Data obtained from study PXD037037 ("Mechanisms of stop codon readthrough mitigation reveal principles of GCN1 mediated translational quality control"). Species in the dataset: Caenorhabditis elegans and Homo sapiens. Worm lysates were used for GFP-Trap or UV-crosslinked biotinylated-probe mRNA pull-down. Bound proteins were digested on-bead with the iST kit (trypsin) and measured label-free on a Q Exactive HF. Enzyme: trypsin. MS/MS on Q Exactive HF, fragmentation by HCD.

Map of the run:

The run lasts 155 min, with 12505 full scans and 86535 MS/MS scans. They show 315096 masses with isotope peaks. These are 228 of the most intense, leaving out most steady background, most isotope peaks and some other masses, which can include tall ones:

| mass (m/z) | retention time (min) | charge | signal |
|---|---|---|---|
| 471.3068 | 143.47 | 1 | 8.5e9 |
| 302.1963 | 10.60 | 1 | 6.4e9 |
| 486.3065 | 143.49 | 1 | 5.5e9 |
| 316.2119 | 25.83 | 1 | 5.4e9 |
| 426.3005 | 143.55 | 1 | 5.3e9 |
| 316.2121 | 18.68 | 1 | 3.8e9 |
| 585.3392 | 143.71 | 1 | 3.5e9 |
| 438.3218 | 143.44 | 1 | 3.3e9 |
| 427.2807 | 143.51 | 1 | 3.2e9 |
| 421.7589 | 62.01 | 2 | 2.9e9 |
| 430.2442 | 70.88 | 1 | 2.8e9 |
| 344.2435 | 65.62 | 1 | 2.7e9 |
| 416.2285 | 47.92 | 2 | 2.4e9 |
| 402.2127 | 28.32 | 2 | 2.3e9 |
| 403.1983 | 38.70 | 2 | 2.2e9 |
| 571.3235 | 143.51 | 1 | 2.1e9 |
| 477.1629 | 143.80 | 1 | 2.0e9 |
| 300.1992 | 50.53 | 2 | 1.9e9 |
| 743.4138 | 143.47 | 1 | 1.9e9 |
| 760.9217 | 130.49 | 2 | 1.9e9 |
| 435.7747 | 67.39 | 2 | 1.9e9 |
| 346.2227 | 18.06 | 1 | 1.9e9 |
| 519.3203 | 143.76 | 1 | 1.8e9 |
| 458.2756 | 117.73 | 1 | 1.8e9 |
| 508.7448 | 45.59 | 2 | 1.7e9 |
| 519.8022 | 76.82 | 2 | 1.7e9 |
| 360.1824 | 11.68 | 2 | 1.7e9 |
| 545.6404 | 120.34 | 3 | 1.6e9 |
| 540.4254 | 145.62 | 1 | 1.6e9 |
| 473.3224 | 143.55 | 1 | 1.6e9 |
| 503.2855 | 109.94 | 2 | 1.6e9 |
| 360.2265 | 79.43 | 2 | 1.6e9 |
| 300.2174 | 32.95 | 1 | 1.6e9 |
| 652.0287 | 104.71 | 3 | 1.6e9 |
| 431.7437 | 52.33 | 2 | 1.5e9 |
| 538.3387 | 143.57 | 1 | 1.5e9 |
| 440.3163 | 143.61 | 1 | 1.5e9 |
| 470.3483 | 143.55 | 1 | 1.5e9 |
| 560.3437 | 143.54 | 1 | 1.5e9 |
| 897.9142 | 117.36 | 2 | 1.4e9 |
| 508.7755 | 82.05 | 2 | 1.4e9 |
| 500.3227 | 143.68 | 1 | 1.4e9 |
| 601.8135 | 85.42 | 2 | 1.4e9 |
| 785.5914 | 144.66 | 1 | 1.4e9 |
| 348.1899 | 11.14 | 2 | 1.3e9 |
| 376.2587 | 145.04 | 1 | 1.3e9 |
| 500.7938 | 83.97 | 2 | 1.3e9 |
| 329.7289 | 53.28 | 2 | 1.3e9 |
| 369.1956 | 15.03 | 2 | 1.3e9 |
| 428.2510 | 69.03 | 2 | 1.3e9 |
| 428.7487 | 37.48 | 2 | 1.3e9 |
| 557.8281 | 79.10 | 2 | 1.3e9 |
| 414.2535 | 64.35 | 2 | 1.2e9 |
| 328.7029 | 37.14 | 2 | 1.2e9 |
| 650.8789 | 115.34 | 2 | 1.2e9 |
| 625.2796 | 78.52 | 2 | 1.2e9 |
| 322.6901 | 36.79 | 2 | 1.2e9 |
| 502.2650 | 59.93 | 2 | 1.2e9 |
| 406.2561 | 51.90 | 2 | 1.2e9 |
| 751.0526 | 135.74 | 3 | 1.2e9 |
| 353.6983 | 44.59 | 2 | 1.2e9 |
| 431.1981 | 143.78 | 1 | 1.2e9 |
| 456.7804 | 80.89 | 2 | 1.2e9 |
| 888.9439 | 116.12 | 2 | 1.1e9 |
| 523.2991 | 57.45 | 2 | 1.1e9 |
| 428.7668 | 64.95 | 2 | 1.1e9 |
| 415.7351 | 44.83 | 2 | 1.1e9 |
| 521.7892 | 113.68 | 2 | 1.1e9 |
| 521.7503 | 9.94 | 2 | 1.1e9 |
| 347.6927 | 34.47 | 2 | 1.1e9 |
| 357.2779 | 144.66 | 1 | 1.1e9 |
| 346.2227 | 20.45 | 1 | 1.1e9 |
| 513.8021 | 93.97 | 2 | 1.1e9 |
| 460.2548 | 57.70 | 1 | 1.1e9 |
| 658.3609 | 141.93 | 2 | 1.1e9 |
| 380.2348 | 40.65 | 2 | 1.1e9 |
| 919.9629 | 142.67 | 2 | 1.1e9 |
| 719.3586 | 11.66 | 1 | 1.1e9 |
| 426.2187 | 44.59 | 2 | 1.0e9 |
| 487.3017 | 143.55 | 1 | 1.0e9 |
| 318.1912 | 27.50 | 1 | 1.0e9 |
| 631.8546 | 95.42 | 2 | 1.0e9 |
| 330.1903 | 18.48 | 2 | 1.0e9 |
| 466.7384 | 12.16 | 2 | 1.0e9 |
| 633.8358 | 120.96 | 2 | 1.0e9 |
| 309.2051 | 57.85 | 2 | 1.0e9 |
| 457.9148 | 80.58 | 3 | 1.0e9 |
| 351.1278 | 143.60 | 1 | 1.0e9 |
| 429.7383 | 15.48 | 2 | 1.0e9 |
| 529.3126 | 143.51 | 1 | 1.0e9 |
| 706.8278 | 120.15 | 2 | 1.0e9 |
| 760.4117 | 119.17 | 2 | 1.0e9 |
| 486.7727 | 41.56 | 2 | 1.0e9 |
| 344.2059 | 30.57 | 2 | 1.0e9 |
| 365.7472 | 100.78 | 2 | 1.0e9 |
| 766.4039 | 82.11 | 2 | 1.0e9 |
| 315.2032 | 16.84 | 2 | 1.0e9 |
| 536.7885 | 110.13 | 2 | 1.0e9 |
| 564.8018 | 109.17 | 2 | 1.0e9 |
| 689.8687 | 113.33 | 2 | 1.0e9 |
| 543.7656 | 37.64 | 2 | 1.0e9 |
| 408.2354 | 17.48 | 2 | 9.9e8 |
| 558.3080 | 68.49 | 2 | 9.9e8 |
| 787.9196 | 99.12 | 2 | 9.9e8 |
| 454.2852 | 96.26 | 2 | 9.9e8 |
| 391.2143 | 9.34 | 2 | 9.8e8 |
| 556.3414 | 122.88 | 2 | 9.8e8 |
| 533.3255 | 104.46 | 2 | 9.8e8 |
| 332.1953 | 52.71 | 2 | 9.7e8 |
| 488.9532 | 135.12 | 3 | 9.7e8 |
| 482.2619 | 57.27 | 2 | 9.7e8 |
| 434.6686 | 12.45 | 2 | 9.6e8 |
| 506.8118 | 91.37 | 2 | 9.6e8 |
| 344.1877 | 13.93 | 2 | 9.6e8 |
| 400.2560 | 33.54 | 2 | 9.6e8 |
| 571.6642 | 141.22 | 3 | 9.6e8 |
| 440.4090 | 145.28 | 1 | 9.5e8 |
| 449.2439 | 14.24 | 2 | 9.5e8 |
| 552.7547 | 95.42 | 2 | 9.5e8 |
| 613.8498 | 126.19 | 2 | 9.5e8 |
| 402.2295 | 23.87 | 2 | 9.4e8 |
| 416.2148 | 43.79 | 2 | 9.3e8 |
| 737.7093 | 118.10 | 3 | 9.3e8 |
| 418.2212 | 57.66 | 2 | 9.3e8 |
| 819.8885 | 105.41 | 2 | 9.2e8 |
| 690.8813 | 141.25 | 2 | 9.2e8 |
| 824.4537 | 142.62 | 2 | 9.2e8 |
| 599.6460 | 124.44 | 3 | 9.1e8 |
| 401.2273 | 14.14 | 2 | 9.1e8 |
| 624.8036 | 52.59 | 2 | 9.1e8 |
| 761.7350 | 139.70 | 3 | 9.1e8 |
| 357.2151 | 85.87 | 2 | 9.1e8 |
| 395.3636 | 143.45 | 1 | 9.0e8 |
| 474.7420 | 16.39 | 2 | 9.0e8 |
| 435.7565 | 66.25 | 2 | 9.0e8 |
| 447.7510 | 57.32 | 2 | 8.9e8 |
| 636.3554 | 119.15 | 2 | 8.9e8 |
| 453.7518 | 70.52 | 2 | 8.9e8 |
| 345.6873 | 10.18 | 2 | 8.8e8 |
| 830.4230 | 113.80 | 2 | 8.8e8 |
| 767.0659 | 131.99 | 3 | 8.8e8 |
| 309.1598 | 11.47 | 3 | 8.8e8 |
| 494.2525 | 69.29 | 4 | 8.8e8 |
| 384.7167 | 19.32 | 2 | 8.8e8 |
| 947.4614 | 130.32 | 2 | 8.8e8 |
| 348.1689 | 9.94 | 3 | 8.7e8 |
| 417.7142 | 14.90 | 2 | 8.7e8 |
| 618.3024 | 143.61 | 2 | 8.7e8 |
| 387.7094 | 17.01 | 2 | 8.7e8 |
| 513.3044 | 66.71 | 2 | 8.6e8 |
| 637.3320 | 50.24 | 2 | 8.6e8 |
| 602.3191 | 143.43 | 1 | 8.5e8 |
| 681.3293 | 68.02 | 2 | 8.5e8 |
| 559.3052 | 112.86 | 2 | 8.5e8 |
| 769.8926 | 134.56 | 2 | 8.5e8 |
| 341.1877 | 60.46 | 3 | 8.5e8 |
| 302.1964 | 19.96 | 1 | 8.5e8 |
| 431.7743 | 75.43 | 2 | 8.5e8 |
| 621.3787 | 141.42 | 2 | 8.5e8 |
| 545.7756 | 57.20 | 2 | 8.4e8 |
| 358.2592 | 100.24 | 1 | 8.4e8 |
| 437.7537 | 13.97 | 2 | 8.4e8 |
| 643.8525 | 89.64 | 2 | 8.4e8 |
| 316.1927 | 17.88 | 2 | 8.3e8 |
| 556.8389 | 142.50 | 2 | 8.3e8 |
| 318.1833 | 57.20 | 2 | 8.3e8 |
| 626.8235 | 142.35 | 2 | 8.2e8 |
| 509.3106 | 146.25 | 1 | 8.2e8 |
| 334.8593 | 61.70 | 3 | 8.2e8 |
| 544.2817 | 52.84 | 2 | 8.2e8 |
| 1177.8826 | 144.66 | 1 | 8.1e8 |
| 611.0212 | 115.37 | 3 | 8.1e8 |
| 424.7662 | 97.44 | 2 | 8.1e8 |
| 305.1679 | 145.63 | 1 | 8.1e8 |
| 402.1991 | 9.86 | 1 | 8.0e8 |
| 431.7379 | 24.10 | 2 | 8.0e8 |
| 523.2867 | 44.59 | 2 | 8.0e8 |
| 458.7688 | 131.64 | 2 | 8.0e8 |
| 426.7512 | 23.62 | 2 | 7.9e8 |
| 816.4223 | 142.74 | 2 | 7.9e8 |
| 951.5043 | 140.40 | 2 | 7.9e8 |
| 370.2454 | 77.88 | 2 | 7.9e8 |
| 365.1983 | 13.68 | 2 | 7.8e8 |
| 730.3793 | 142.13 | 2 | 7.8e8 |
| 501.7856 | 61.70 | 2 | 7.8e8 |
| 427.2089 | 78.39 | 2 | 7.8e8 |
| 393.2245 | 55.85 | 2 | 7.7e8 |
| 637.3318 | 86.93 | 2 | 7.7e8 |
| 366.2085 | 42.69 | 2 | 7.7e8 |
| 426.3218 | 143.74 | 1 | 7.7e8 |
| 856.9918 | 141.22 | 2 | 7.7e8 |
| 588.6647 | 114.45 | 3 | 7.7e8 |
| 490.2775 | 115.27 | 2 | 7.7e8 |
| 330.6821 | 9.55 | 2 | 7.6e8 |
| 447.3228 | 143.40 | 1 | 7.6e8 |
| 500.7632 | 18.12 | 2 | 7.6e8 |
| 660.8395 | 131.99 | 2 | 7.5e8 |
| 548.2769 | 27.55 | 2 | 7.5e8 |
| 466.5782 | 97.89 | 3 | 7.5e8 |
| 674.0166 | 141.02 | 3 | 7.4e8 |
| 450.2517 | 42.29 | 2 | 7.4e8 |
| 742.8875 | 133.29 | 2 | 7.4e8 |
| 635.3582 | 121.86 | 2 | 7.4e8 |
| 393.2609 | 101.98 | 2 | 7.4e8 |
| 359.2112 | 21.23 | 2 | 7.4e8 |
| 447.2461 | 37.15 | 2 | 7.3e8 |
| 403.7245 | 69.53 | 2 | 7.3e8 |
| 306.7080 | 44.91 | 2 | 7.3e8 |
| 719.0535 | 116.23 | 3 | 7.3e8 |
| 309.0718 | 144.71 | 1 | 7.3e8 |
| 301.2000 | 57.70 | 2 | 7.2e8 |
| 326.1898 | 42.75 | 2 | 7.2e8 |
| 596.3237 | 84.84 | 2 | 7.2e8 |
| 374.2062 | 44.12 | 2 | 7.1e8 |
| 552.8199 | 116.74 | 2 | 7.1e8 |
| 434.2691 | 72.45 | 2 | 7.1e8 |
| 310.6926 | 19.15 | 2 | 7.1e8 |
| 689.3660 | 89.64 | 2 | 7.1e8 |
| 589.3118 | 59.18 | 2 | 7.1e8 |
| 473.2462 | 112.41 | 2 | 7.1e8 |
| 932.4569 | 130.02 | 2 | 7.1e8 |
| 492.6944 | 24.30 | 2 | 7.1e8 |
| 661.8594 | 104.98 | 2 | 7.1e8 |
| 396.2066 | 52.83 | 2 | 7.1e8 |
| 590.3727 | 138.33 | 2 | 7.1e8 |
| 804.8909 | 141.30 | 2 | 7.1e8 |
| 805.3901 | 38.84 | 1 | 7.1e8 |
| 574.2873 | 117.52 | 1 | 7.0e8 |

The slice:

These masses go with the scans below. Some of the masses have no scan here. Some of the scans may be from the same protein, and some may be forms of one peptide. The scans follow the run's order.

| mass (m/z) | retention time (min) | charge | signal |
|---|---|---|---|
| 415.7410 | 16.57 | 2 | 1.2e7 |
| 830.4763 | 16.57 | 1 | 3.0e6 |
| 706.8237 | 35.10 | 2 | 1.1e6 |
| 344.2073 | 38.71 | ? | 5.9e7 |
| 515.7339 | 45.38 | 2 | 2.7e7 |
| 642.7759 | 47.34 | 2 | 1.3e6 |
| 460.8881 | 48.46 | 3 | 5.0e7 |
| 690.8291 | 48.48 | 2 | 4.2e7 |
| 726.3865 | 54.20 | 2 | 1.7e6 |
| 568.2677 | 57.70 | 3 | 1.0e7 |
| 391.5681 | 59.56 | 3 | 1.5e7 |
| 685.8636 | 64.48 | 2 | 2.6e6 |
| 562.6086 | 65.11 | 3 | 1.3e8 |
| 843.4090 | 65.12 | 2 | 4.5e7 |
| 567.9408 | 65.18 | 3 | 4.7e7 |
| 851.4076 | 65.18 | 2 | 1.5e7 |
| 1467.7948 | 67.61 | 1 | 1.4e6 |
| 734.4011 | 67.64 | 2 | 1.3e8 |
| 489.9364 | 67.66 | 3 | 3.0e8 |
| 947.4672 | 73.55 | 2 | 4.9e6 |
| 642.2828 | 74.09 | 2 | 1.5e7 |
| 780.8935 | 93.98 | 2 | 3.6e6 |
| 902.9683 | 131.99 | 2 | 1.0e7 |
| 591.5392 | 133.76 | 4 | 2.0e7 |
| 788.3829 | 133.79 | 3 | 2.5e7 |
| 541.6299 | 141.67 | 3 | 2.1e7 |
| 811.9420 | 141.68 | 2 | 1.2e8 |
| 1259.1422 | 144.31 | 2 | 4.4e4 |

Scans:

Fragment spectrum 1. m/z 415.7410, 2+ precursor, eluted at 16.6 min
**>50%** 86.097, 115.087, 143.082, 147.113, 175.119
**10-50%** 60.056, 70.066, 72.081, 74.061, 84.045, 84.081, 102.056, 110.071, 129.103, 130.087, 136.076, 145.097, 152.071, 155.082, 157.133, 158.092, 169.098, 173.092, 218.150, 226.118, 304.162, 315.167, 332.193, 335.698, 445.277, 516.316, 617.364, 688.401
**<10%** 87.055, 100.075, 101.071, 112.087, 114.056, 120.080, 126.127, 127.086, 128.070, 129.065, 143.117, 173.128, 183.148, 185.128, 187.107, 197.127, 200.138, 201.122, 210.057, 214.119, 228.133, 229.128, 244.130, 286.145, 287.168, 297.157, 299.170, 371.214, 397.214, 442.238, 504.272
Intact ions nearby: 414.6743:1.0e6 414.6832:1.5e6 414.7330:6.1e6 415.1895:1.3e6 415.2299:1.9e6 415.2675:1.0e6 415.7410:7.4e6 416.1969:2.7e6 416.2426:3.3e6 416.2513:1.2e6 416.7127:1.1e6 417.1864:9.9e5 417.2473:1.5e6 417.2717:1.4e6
Call: KEGIAQGK (prob. 95%)
From: Multidrug resistance protein mrp-7 (mrp-7, Q9U2G5)
Explained peaks: 84.045 [imm. E-H2O] | 84.081 [imm. K-NH3] | 86.097 [imm. L/I] | 101.071 [imm. Q] | 102.056 [imm. E] | 129.103 [y1-H2O] | 130.087 [y1-NH3] | 147.113 [y1] | 187.107 [y2-NH3] | 287.168 [y6 2+] | 297.157 [b3-H2O] | 315.167 [b3] | 332.193 [y3] | 516.316 [y5]

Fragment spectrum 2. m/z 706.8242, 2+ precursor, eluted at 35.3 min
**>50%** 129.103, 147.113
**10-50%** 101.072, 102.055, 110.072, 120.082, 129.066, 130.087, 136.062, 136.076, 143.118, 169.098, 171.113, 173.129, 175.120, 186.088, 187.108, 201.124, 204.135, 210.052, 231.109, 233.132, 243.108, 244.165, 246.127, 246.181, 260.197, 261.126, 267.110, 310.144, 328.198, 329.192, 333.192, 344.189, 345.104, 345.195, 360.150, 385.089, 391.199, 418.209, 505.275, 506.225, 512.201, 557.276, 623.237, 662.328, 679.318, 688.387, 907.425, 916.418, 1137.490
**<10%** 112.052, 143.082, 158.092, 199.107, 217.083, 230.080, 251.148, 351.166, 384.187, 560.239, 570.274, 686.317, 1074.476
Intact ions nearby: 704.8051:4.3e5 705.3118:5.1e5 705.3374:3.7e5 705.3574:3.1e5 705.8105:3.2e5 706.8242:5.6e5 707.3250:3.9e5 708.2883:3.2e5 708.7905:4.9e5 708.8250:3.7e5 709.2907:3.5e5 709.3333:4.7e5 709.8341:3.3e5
Call: KFDDPAVQSDM[Dioxidation]K (prob. 90%)
From: Heat shock protein hsp-1 (hsp-1, P09446)
Explained peaks: 101.072 [imm. Q] | 120.082 [imm. F] | 129.103 [y1-H2O] | 130.087 [y1-NH3] | 147.113 [y1] | 310.144 [y2] | 391.199 [b3] | 506.225 [b4] | 512.201 [y4] | 560.239 [y10-H2O 2+] | 623.237 [y5-NH3] | 907.425 [y8] | 1137.490 [y10]

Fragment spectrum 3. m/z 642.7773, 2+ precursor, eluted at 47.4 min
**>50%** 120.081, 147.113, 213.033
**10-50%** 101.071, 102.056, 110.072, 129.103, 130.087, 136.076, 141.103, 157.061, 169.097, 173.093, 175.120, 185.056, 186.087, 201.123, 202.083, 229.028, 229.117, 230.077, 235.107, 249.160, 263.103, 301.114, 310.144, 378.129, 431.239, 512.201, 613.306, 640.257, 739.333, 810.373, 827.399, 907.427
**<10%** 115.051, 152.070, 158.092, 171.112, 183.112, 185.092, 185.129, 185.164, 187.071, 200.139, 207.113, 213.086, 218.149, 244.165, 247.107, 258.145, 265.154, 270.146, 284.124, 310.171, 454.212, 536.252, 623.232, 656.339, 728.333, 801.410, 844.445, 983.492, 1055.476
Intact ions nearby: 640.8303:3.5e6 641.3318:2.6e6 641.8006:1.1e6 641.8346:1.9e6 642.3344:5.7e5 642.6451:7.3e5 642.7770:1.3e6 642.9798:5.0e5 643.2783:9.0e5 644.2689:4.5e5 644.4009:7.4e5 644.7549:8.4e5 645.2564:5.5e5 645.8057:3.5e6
Against scan 2, the neutral mass is about 128.09 Da lighter. Recurring here: scan 2's y1, y2, y4 and y8. Moved by the same mass: scan 2's b3 to 263.103 (b2 here), b4 to 378.129 (b3 here).
Call: FDDPAVQSDM[Dioxidation]K (prob. 90%)
From: Heat shock protein hsp-1 (hsp-1, P09446)
Explained peaks: 101.071 [imm. Q] | 120.081 [imm. F] | 129.103 [y1-H2O] | 130.087 [y1-NH3] | 147.113 [y1] | 235.107 [a2] | 263.103 [b2] | 284.124 [DPA internal] | 310.144 [y2] | 378.129 [b3] | 454.212 [y8 2+] | 512.201 [y4] | 623.232 [y5-NH3] | 640.257 [y5] | 739.333 [y6] | 810.373 [y7] | 907.427 [y8]

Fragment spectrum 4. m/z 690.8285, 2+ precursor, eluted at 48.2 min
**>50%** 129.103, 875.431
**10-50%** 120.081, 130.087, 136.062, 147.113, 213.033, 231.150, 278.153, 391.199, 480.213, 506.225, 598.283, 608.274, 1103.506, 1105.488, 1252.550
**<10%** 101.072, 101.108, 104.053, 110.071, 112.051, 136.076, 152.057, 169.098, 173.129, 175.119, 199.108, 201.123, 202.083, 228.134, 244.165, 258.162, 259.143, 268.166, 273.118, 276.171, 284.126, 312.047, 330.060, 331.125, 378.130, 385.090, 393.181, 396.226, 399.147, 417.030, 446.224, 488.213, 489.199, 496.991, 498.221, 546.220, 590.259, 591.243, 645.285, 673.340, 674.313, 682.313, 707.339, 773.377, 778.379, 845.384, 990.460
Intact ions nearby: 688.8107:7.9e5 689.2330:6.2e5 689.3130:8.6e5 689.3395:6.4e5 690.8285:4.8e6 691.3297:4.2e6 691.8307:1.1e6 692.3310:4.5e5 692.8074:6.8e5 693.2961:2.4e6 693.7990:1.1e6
Against scan 2, this peptide measures about 31.99 Da lighter. The peaks in common include scan 2's b3, b4 and y1. Shifted by that mass: scan 2's y2 to 278.153, y4 to 480.213, y8 to 875.431, y10 to 1105.488.
Call: KFDDPAVQSDMK (prob. 99%)
From: Heat shock protein hsp-1 (hsp-1, P09446)
Explained peaks: 101.072 [imm. Q] | 101.108 [a1] | 104.053 [imm. M] | 120.081 [imm. F] | 129.103 [y1-H2O] | 130.087 [y1-NH3] | 147.113 [y1] | 169.098 [PA internal] | 228.134 [VQ internal] | 258.162 [b2-H2O] | 259.143 [b2-NH3] | 268.166 [PAV internal] | 276.171 [b2] | 278.153 [y2] | 284.126 [DPA internal] | 331.125 [QSD internal] | 378.130 [FDD internal] | 391.199 [b3] | 393.181 [y3] | 396.226 [PAVQ internal] | 480.213 [y4] | 488.213 [b4-H2O] | 489.199 [b4-NH3] | 506.225 [b4] | 590.259 [y5-H2O] | 591.243 [y5-NH3] | 598.283 [PAVQSD internal] | 608.274 [y5] | 674.313 [b6] | 682.313 [precursor-NH3 2+] | 707.339 [y6] | 773.377 [b7] | 778.379 [y7] | 875.431 [y8] | 990.460 [y9] | 1103.506 [b10] | 1105.488 [y10] | 1252.550 [y11]

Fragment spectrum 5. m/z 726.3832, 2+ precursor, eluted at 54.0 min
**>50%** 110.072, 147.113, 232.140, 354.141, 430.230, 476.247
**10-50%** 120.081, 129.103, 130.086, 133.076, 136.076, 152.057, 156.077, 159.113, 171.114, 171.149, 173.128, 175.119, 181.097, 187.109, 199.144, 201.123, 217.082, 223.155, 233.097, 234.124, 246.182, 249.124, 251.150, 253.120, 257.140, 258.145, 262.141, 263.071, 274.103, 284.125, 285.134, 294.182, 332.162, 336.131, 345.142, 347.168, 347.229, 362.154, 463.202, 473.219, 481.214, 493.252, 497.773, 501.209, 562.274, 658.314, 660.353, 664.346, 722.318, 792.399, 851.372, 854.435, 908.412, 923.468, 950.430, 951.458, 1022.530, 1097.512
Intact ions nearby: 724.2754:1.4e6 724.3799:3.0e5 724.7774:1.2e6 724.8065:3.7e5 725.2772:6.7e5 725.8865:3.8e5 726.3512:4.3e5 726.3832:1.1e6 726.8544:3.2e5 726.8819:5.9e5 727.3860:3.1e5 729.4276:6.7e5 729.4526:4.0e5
Call: TDGALHTVQVPADK (prob. 99%)
From: VWFA domain-containing protein (vwa-8, Q19346)
Explained peaks: 110.072 [imm. H] | 129.103 [y1-H2O] | 130.086 [y1-NH3] | 147.113 [y1] | 217.082 [b2] | 262.141 [y2] | 274.103 [b3] | 284.125 [PAD internal] | 345.142 [b4] | 430.230 [y4] | 497.773 [y9 2+] | 923.468 [b9] | 1022.530 [b10]

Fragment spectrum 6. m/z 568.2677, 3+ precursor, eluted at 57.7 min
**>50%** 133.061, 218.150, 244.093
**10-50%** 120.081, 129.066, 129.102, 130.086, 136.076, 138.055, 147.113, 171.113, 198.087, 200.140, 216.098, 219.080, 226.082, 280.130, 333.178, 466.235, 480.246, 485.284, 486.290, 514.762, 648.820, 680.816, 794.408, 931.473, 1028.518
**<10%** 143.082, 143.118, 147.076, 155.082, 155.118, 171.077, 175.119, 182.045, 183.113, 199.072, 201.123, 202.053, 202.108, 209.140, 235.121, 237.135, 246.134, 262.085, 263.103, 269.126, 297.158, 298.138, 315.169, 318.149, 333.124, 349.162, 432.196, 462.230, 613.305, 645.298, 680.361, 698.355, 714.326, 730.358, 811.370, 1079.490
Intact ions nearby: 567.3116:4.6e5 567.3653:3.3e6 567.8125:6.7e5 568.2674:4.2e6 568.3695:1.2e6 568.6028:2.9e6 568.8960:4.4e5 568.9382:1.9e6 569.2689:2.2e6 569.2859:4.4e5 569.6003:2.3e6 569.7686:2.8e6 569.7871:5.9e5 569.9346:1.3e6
Call: N[Deamidated]QVAM[Oxidation]NPHNTVFDAK (prob. 80%); else NQ[Deamidated]VAM[Oxidation]NPHNTVFDAK (prob. 20%)
From: Heat shock protein hsp-1 (hsp-1, P09446)
Explained peaks (first sequence): 120.081 [imm. F] | 129.102 [y1-H2O] | 130.086 [y1-NH3] | 143.118 [VA-CO internal] | 147.113 [y1] | 171.113 [VA internal] | 200.140 [y2-H2O] | 201.123 [y2-NH3] | 216.098 [a2] | 218.150 [y2] | 219.080 [AM[Oxidation] internal] | 226.082 [b2-H2O] | 235.121 [PH internal] | 244.093 [b2] | 262.085 [M[Oxidation]N internal] | 263.103 [FD internal] | 315.169 [a3] | 318.149 [VAM[Oxidation] internal] | 333.124 [AM[Oxidation]N internal] | 333.178 [y3] | 349.162 [NPH internal] | 462.230 [y4-H2O] | 466.235 [y8 2+] | 480.246 [y4] | 514.762 [y9 2+] | 613.305 [y11-CH4SO 2+] | 645.298 [y11 2+] | 648.820 [y12-CH4SO 2+] | 680.361 [y6] | 680.816 [y12 2+] | 698.355 [y13-CH4SO 2+] | 730.358 [y13 2+] | 794.408 [y7] | 931.473 [y8] | 1028.518 [y9]

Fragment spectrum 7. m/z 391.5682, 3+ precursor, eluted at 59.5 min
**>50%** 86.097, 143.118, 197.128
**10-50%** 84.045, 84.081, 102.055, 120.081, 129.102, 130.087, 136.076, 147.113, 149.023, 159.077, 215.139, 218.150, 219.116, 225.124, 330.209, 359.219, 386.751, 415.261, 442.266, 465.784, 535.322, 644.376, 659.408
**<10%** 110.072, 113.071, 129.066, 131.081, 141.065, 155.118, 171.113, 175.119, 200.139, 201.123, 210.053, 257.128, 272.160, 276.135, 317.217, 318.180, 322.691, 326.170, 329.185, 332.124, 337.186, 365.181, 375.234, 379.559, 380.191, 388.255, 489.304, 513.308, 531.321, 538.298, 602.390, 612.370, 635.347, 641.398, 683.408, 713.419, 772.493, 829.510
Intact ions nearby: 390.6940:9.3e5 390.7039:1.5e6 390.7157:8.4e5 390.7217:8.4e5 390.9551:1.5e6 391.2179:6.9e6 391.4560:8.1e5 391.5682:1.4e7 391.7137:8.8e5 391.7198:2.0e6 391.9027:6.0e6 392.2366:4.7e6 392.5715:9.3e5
Call: no confident match

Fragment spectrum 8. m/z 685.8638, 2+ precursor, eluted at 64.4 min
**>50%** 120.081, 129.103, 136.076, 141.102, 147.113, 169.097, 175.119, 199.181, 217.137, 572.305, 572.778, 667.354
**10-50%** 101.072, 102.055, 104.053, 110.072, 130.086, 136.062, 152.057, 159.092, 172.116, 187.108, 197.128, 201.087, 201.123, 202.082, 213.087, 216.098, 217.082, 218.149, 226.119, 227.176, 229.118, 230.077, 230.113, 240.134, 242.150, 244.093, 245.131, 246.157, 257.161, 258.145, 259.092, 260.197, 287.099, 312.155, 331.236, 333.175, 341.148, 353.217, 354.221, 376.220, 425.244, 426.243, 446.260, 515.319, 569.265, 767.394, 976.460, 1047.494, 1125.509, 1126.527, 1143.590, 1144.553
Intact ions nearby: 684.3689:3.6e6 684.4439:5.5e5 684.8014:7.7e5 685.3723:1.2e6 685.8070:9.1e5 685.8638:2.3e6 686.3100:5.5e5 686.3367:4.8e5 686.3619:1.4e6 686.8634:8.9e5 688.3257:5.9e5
Call: ILPAGDQTEIGEK (prob. 99%)
From: Multidrug resistance protein mrp-7 (mrp-7, Q9U2G5)
Explained peaks: 101.072 [imm. Q] | 102.055 [imm. E] | 129.103 [y1-H2O] | 130.086 [y1-NH3] | 147.113 [y1] | 199.181 [a2] | 226.119 [PAG internal] | 227.176 [b2] | 244.093 [AGD internal] | 258.145 [y2-H2O] | 333.175 [y3] | 341.148 [PAGD internal] | 446.260 [y4] | 572.778 [y11 2+] | 976.460 [y9] | 1047.494 [y10] | 1126.527 [y11-H2O] | 1144.553 [y11]

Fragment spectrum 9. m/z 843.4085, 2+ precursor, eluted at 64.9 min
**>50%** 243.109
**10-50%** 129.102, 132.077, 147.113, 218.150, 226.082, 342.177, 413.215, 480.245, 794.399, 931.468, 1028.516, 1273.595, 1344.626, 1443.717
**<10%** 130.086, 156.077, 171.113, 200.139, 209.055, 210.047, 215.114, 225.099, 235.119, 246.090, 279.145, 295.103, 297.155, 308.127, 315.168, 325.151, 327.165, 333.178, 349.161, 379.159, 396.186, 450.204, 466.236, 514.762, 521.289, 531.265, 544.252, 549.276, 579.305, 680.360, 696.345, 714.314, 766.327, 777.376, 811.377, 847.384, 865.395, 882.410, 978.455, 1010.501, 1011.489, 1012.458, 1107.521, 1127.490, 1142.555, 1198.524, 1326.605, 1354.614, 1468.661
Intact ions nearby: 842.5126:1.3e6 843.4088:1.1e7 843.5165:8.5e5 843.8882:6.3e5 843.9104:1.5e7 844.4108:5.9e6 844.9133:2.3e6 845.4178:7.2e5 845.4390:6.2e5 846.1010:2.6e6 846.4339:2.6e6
Call: NQVAMNPHNTVFDAK (prob. 99%)
From: Heat shock protein hsp-1 (hsp-1, P09446)
Explained peaks: 129.102 [y1-H2O] | 130.086 [y1-NH3] | 147.113 [y1] | 171.113 [VA internal] | 200.139 [y2-H2O] | 215.114 [a2] | 218.150 [y2] | 225.099 [b2-H2O] | 226.082 [b2-NH3] | 235.119 [PH internal] | 243.109 [b2] | 246.090 [MN internal] | 315.168 [y3-H2O] | 325.151 [b3-NH3] | 333.178 [y3] | 342.177 [b3] | 349.161 [NPH internal] | 396.186 [b4-NH3] | 413.215 [b4] | 466.236 [y8 2+] | 480.245 [y4] | 514.762 [y9 2+] | 544.252 [b5] | 549.276 [PHNTV internal] | 579.305 [y5] | 680.360 [y6] | 696.345 [PHNTVF internal] | 777.376 [y7-NH3] | 794.399 [y7] | 931.468 [y8] | 1010.501 [y9-H2O] | 1011.489 [y9-NH3] | 1028.516 [y9] | 1142.555 [y10] | 1273.595 [y11] | 1326.605 [y12-H2O] | 1344.626 [y12] | 1443.717 [y13] | 1468.661 [b13]

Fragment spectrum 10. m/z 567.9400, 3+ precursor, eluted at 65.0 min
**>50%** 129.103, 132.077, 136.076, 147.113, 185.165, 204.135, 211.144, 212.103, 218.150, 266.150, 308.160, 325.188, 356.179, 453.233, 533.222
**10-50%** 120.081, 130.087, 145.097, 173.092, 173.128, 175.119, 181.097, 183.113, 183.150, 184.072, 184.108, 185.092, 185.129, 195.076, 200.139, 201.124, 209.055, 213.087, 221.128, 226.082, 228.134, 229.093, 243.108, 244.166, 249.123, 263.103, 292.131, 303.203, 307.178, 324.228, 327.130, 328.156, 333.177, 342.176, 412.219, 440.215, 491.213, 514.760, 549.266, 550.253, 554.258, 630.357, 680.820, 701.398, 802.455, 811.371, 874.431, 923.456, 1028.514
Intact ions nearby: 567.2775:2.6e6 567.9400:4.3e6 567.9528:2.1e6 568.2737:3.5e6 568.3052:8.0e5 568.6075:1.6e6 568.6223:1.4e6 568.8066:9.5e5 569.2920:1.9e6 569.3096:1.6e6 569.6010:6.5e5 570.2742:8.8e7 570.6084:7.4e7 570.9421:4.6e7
Compared with scan 9, this peptide measures about 16.00 Da heavier. The peaks in common include scan 9's b2, b3, y1, y2, y3, y9 and y9 2+.
Call: NQVAM[Oxidation]NPHNTVFDAK (prob. 90%)
From: Heat shock protein hsp-1 (hsp-1, P09446)
Explained peaks: 120.081 [imm. F] | 129.103 [y1-H2O] | 130.087 [y1-NH3] | 147.113 [y1] | 200.139 [y2-H2O] | 201.124 [y2-NH3] | 218.150 [y2] | 226.082 [b2-NH3] | 243.108 [b2] | 333.177 [y3] | 342.176 [b3] | 514.760 [y9 2+] | 680.820 [y12 2+] | 1028.514 [y9]

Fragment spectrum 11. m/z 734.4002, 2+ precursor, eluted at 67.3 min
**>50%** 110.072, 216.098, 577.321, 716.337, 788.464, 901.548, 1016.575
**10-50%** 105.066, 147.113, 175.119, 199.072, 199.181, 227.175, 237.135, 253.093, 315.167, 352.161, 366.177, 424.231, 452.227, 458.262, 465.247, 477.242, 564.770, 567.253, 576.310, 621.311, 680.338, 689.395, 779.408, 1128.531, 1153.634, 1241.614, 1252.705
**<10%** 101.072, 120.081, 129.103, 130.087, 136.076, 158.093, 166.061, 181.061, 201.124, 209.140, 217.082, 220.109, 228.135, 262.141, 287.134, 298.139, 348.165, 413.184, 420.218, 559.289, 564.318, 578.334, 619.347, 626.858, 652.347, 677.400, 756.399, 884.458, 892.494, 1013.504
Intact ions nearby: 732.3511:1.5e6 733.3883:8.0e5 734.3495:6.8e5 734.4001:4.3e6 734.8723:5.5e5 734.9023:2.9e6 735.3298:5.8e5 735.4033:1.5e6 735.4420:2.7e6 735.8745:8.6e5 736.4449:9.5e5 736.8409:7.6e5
Call: SQVHDIVLVGGSTR (prob. 99%)
From: Heat shock protein hsp-1 (hsp-1, P09446)
Explained peaks: 101.072 [imm. Q] | 110.072 [imm. H] | 158.093 [y1-NH3] | 175.119 [y1] | 199.072 [b2-NH3] | 209.140 [VH-CO internal] | 216.098 [b2] | 228.135 [QV internal] | 237.135 [VH internal] | 253.093 [HD internal] | 298.139 [b3-NH3] | 315.167 [b3] | 352.161 [VHD internal] | 366.177 [HDI internal] | 420.218 [y4] | 424.231 [a4] | 452.227 [b4] | 465.247 [VHDI internal] | 477.242 [y5] | 559.289 [y6-NH3] | 567.253 [b5] | 576.310 [y6] | 577.321 [y11 2+] | 626.858 [y12 2+] | 652.347 [a6] | 680.338 [b6] | 689.395 [y7] | 779.408 [b7] | 788.464 [y8] | 892.494 [b8] | 901.548 [y9] | 1016.575 [y10] | 1153.634 [y11] | 1252.705 [y12]

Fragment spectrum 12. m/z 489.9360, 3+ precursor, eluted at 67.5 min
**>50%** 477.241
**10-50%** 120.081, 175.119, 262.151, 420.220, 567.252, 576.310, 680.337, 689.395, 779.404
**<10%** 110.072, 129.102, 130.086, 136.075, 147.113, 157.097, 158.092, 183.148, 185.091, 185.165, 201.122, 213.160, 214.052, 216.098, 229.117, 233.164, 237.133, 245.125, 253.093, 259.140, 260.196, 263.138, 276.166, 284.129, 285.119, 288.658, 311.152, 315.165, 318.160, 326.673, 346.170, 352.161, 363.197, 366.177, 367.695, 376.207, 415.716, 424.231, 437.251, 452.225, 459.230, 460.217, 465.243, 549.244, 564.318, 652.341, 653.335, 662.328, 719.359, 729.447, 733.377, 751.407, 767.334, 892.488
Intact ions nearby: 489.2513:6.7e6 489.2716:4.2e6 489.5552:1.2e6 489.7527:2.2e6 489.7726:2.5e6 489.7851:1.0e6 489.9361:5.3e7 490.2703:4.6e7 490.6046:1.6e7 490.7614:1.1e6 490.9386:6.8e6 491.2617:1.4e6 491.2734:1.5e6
Same neutral mass as scan 11, in a different charge state and at about the same time. Recurring here: that scan's b6, b7, b8, y1, y4, y5, y6 and y7.
Call: SQVHDIVLVGGSTR (prob. 99%)
From: Heat shock protein hsp-1 (hsp-1, P09446)
Explained peaks: 110.072 [imm. H] | 129.102 [VG-CO internal] | 157.097 [VG internal] | 158.092 [y1-NH3] | 175.119 [y1] | 185.165 [IV-CO internal] | 201.122 [DI-CO internal] | 213.160 [IV internal] | 216.098 [b2] | 229.117 [DI internal] | 237.133 [VH internal] | 253.093 [HD internal] | 259.140 [y2-NH3] | 276.166 [y2] | 284.129 [b5 2+] | 288.658 [y6 2+] | 315.165 [b3] | 346.170 [y3-NH3] | 352.161 [VHD internal] | 363.197 [y3] | 366.177 [HDI internal] | 420.220 [y4] | 424.231 [a4] | 452.225 [b4] | 459.230 [y5-H2O] | 460.217 [y5-NH3] | 465.243 [VHDI internal] | 477.241 [y5] | 549.244 [b5-H2O] | 567.252 [b5] | 576.310 [y6] | 652.341 [a6] | 662.328 [b6-H2O] | 680.337 [b6] | 689.395 [y7] | 751.407 [a7] | 779.404 [b7] | 892.488 [b8]

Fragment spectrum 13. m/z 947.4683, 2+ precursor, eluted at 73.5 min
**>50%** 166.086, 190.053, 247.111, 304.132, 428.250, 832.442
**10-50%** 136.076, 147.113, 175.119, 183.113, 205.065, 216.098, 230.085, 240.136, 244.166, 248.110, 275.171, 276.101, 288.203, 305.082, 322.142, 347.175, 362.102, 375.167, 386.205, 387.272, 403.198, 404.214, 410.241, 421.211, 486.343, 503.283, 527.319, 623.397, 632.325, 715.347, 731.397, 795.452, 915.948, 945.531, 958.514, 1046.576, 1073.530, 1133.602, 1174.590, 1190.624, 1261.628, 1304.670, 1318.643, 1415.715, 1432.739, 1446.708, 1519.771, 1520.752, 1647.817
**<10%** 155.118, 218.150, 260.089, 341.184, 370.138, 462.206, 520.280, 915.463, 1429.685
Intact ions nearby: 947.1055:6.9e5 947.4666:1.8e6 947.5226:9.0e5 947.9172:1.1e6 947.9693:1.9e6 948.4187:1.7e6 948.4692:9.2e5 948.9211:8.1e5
Call: VM[Oxidation]GASQNGSTITVEVEGAK (prob. 99%)
From: Dihydrolipoyl dehydrogenase, mitochondrial (dld-1, O17953)
Explained peaks: 147.113 [y1] | 183.113 [b2-CH4SO] | 205.065 [M[Oxidation]G internal] | 216.098 [SQ internal] | 218.150 [y2] | 240.136 [b3-CH4SO] | 247.111 [b2] | 275.171 [y3] | 276.101 [M[Oxidation]GA internal] | 304.132 [b3] | 347.175 [a4] | 375.167 [b4] | 386.205 [y4-H2O] | 404.214 [y4] | 462.206 [b5] | 503.283 [y5] | 632.325 [y6] | 731.397 [y7] | 832.442 [y8] | 915.463 [precursor-CH4SO 2+] | 945.531 [y9] | 1046.576 [y10] | 1133.602 [y11] | 1190.624 [y12] | 1304.670 [y13] | 1415.715 [y14-NH3] | 1432.739 [y14] | 1519.771 [y15] | 1647.817 [y17]

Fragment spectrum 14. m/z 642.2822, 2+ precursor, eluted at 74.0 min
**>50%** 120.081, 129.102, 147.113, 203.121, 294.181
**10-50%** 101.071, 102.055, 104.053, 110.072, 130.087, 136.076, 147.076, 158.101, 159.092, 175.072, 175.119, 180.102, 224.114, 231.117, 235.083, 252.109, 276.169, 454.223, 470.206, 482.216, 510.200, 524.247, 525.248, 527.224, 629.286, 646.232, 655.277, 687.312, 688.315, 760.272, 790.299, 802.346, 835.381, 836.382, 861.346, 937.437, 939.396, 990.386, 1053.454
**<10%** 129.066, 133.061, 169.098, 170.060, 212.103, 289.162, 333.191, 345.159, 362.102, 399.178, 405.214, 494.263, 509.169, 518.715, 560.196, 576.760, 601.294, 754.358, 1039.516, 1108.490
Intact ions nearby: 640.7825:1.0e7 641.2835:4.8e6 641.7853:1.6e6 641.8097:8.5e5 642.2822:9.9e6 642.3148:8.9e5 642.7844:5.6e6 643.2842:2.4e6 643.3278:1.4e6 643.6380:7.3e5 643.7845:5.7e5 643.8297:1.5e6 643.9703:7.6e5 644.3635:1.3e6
Call: not identified

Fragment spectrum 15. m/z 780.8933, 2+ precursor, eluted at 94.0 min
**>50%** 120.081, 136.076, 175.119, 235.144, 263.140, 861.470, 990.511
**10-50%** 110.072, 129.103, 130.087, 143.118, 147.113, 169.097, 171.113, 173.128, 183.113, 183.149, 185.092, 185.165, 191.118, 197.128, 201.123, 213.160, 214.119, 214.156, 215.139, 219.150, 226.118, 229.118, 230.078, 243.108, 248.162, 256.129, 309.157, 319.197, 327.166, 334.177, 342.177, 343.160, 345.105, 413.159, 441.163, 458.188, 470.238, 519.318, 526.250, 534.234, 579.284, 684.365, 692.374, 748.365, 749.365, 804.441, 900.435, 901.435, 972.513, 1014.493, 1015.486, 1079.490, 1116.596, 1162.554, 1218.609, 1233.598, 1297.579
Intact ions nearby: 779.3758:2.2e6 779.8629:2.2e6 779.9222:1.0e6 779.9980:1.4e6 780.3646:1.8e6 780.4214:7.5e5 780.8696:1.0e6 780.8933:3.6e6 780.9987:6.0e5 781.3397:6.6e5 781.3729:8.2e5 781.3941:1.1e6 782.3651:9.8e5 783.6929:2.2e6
Call: IDNDLEGGLDTVATK (prob. 99%)
From: VWFA domain-containing protein (vwa-8, Q19346)
Explained peaks: 129.103 [y1-H2O] | 130.087 [y1-NH3] | 147.113 [y1] | 201.123 [a2] | 229.118 [b2] | 248.162 [y2] | 319.197 [y3] | 343.160 [b3] | 345.105 [DND internal] | 441.163 [b4-NH3] | 458.188 [b4] | 519.318 [y5] | 804.441 [y8] | 861.470 [y9] | 972.513 [y10-H2O] | 990.511 [y10] | 1218.609 [y12]

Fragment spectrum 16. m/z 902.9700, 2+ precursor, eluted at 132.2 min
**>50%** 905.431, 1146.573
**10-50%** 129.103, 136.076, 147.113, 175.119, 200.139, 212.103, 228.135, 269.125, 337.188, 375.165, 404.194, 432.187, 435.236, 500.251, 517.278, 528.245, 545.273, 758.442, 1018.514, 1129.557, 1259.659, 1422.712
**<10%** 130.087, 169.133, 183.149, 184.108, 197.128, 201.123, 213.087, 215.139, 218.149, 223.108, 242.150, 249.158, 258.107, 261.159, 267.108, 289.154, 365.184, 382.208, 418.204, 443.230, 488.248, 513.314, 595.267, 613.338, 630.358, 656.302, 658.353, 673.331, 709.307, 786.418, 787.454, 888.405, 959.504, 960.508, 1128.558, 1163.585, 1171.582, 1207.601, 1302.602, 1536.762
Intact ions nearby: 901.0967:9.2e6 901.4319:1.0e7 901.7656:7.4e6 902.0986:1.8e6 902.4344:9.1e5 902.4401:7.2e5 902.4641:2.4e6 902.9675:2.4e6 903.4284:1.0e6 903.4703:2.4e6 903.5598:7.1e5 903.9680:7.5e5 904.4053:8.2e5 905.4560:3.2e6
Call: LGPNYIQLPVNC[Carbamidomethyl]PYR with an M+1 precursor (prob. 90%)
From: Peroxisomal catalase 1 (ctl-2, Q27487) (or a close relative)
Explained peaks: 136.076 [imm. Y] | 169.133 [PV-CO internal] | 175.119 [y1] | 184.108 [PN-CO internal] | 197.128 [PV internal] | 212.103 [PN internal] | 242.150 [IQ internal] | 269.125 [GPN internal] | 365.184 [b4-NH3] | 375.165 [PNY internal] | 382.208 [b4] | 418.204 [y3-NH3] | 432.187 [GPNY internal] | 435.236 [y3] | 488.248 [PNYI internal] | 517.278 [a5] | 528.245 [b5-NH3] | 545.273 [b5] | 595.267 [y4] | 630.358 [a6] | 658.353 [b6] | 709.307 [y5] | 786.418 [b7] | 888.405 [y7-NH3] | 905.431 [y7] | 1018.514 [y8] | 1129.557 [y9-NH3] | 1146.573 [y9] | 1259.659 [y10] | 1422.712 [y11] | 1536.762 [y12]

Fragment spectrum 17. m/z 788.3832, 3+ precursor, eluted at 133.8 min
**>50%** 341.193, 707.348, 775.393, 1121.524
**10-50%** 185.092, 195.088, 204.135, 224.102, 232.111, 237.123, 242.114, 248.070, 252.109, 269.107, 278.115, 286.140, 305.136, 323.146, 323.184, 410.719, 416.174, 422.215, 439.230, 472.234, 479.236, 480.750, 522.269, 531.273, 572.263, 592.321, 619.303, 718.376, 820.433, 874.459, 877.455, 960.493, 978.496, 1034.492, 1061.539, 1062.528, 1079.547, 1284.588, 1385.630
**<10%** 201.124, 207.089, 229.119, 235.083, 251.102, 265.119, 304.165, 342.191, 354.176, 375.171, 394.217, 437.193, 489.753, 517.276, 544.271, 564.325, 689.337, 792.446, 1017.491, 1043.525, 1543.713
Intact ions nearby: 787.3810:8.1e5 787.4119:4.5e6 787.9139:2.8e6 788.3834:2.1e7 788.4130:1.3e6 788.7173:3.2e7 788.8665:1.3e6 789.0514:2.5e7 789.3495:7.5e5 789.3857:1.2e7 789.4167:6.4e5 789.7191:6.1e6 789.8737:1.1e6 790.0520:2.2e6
Call: HNAVGIDLGTTYSC[Carbamidomethyl]VGVFMHGK (prob. 99%)
From: Heat shock protein hsp-1 (hsp-1, P09446)
Explained peaks: 195.088 [HG internal] | 201.124 [ID-CO internal] | 204.135 [y2] | 229.119 [ID internal] | 235.083 [b2-NH3] | 237.123 [TY-CO internal] | 248.070 [SC[Carbamidomethyl] internal] | 251.102 [YS internal] | 252.109 [b2] | 265.119 [TY internal] | 269.107 [MH internal] | 286.140 [GID internal] | 304.165 [GVF internal] | 305.136 [b3-H2O] | 323.146 [b3] | 323.184 [y3-H2O] | 341.193 [y3] | 354.176 [b7 2+] | 394.217 [a4] | 410.719 [b8 2+] | 416.174 [FMH internal] | 422.215 [b4] | 439.230 [b9 2+] | 472.234 [y4] | 479.236 [b5] | 480.750 [b10-H2O 2+] | 489.753 [b10 2+] | 531.273 [b11-H2O 2+] | 564.325 [a6] | 592.321 [b6] | 619.303 [y5] | 689.337 [b7-H2O] | 707.348 [b7] | 718.376 [y6] | 775.393 [y7] | 820.433 [b8] | 874.459 [y8] | 877.455 [b9] | 960.493 [b10-H2O] | 978.496 [b10] | 1034.492 [y9] | 1061.539 [b11-H2O] | 1062.528 [b11-NH3] | 1079.547 [b11] | 1121.524 [y10] | 1284.588 [y11] | 1385.630 [y12] | 1543.713 [y14]

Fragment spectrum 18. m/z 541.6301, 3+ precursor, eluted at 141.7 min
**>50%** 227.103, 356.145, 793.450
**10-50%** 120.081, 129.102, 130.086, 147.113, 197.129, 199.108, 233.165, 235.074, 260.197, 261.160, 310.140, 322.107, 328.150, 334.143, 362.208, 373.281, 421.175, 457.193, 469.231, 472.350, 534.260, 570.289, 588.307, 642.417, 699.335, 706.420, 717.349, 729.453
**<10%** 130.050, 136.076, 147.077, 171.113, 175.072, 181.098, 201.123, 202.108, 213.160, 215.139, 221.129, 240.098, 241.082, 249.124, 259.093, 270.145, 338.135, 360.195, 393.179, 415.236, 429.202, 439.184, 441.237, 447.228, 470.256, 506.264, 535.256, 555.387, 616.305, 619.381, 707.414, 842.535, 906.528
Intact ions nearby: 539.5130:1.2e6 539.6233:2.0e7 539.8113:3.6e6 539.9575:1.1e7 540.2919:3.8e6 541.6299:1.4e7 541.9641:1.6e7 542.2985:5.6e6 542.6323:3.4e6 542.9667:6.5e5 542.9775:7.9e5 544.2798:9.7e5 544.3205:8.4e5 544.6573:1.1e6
Call: IFTPEEISSM[Oxidation]VLLK (prob. 99%)
From: Heat shock protein hsp-1 (hsp-1, P09446)
Explained peaks: 120.081 [imm. F] | 129.102 [y1-H2O] | 130.086 [y1-NH3] | 147.113 [y1] | 233.165 [a2] | 260.197 [y2] | 261.160 [b2] | 310.140 [TPE-H2O internal] | 322.107 [SSM[Oxidation] internal] | 328.150 [TPE internal] | 334.143 [SM[Oxidation]V internal] | 338.135 [PEE-H2O internal] | 356.145 [PEE internal] | 360.195 [M[Oxidation]VL internal] | 362.208 [b3] | 373.281 [y3] | 421.175 [SSM[Oxidation]V internal] | 447.228 [SM[Oxidation]VL internal] | 457.193 [TPEE internal] | 469.231 [PEEI internal] | 472.350 [y4] | 555.387 [y5-CH4SO] | 570.289 [b5-H2O] | 588.307 [b5] | 619.381 [y5] | 642.417 [y6-CH4SO] | 699.335 [b6-H2O] | 706.420 [y6] | 717.349 [b6] | 729.453 [y7-CH4SO] | 793.450 [y7] | 842.535 [y8-CH4SO] | 906.528 [y8]

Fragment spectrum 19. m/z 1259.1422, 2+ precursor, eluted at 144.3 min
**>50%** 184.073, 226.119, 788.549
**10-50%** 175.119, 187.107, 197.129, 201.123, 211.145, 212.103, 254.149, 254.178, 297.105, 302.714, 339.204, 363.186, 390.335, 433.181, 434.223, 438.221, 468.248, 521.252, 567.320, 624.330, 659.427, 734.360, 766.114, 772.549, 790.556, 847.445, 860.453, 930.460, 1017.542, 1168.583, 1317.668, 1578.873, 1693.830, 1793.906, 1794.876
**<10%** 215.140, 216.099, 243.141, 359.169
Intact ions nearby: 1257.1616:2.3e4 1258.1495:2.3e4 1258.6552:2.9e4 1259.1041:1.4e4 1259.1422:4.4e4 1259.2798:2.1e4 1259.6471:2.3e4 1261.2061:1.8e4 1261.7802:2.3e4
Call: GVPQIEVTFDIDAN[Deamidated]GILNVSATDK (prob. 90%)
From: Heat shock protein hsp-1 (hsp-1, P09446)
Explained peaks: 254.149 [b3] | 363.186 [y3] | 434.223 [y4] | 521.252 [y5] | 624.330 [b6] | 734.360 [y7] | 847.445 [y8] | 1017.542 [y10] | 1693.830 [y16] | 1794.876 [y17]

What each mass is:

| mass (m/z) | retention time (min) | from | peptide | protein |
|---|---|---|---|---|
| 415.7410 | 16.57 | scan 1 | KEGIAQGK | mrp-7 |
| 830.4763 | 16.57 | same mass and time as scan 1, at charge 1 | KEGIAQGK | mrp-7 |
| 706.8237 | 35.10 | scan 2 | KFDDPAVQSDM[Dioxidation]K | hsp-1 |
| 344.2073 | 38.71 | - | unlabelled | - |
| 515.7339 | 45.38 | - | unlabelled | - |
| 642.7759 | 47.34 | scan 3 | FDDPAVQSDM[Dioxidation]K | hsp-1 |
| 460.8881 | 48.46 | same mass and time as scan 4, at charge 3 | KFDDPAVQSDMK | hsp-1 |
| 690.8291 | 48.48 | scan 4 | KFDDPAVQSDMK | hsp-1 |
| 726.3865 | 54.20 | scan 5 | TDGALHTVQVPADK | vwa-8 |
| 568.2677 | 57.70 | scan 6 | N[Deamidated]QVAM[Oxidation]NPHNTVFDAK (site uncertain) | hsp-1 |
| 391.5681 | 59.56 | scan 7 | unlabelled | - |
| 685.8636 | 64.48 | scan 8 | ILPAGDQTEIGEK | mrp-7 |
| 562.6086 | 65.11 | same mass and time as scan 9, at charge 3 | NQVAMNPHNTVFDAK | hsp-1 |
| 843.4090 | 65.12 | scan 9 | NQVAMNPHNTVFDAK | hsp-1 |
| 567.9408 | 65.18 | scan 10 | NQVAM[Oxidation]NPHNTVFDAK | hsp-1 |
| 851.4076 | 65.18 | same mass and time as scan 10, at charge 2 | NQVAM[Oxidation]NPHNTVFDAK | hsp-1 |
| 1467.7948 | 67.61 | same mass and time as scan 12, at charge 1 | SQVHDIVLVGGSTR | hsp-1 |
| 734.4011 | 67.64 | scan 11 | SQVHDIVLVGGSTR | hsp-1 |
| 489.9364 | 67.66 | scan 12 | SQVHDIVLVGGSTR | hsp-1 |
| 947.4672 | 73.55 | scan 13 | VM[Oxidation]GASQNGSTITVEVEGAK | dld-1 |
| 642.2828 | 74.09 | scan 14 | unlabelled | - |
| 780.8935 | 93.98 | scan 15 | IDNDLEGGLDTVATK | vwa-8 |
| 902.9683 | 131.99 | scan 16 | LGPNYIQLPVNC[Carbamidomethyl]PYR with an M+1 precursor | ctl-2 (or a close relative) |
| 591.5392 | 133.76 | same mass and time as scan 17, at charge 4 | HNAVGIDLGTTYSC[Carbamidomethyl]VGVFMHGK | hsp-1 |
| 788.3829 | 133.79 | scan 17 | HNAVGIDLGTTYSC[Carbamidomethyl]VGVFMHGK | hsp-1 |
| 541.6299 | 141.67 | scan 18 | IFTPEEISSM[Oxidation]VLLK | hsp-1 |
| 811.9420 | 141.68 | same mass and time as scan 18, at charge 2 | IFTPEEISSM[Oxidation]VLLK | hsp-1 |
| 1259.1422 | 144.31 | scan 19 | GVPQIEVTFDIDAN[Deamidated]GILNVSATDK | hsp-1 |

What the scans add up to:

- Scans 1 and 8: 2 peptides of Multidrug resistance protein mrp-7 (mrp-7, Q9U2G5). These scans cover residues 733-745 and 933-940 of its 1525 residues.
- Scans 2, 3, 4, 6, 9, 10, 11, 12, 17, 18 and 19: 7 peptides of Heat shock protein hsp-1 (hsp-1, P09446). These scans cover residues 4-25, 57-71, 77-88, 114-127, 330-343 and 471-494 of its 640 residues.
- Scans 5 and 15: 2 peptides of VWFA domain-containing protein (vwa-8, Q19346). These scans cover residues 346-359 and 1242-1256 of its 1804 residues.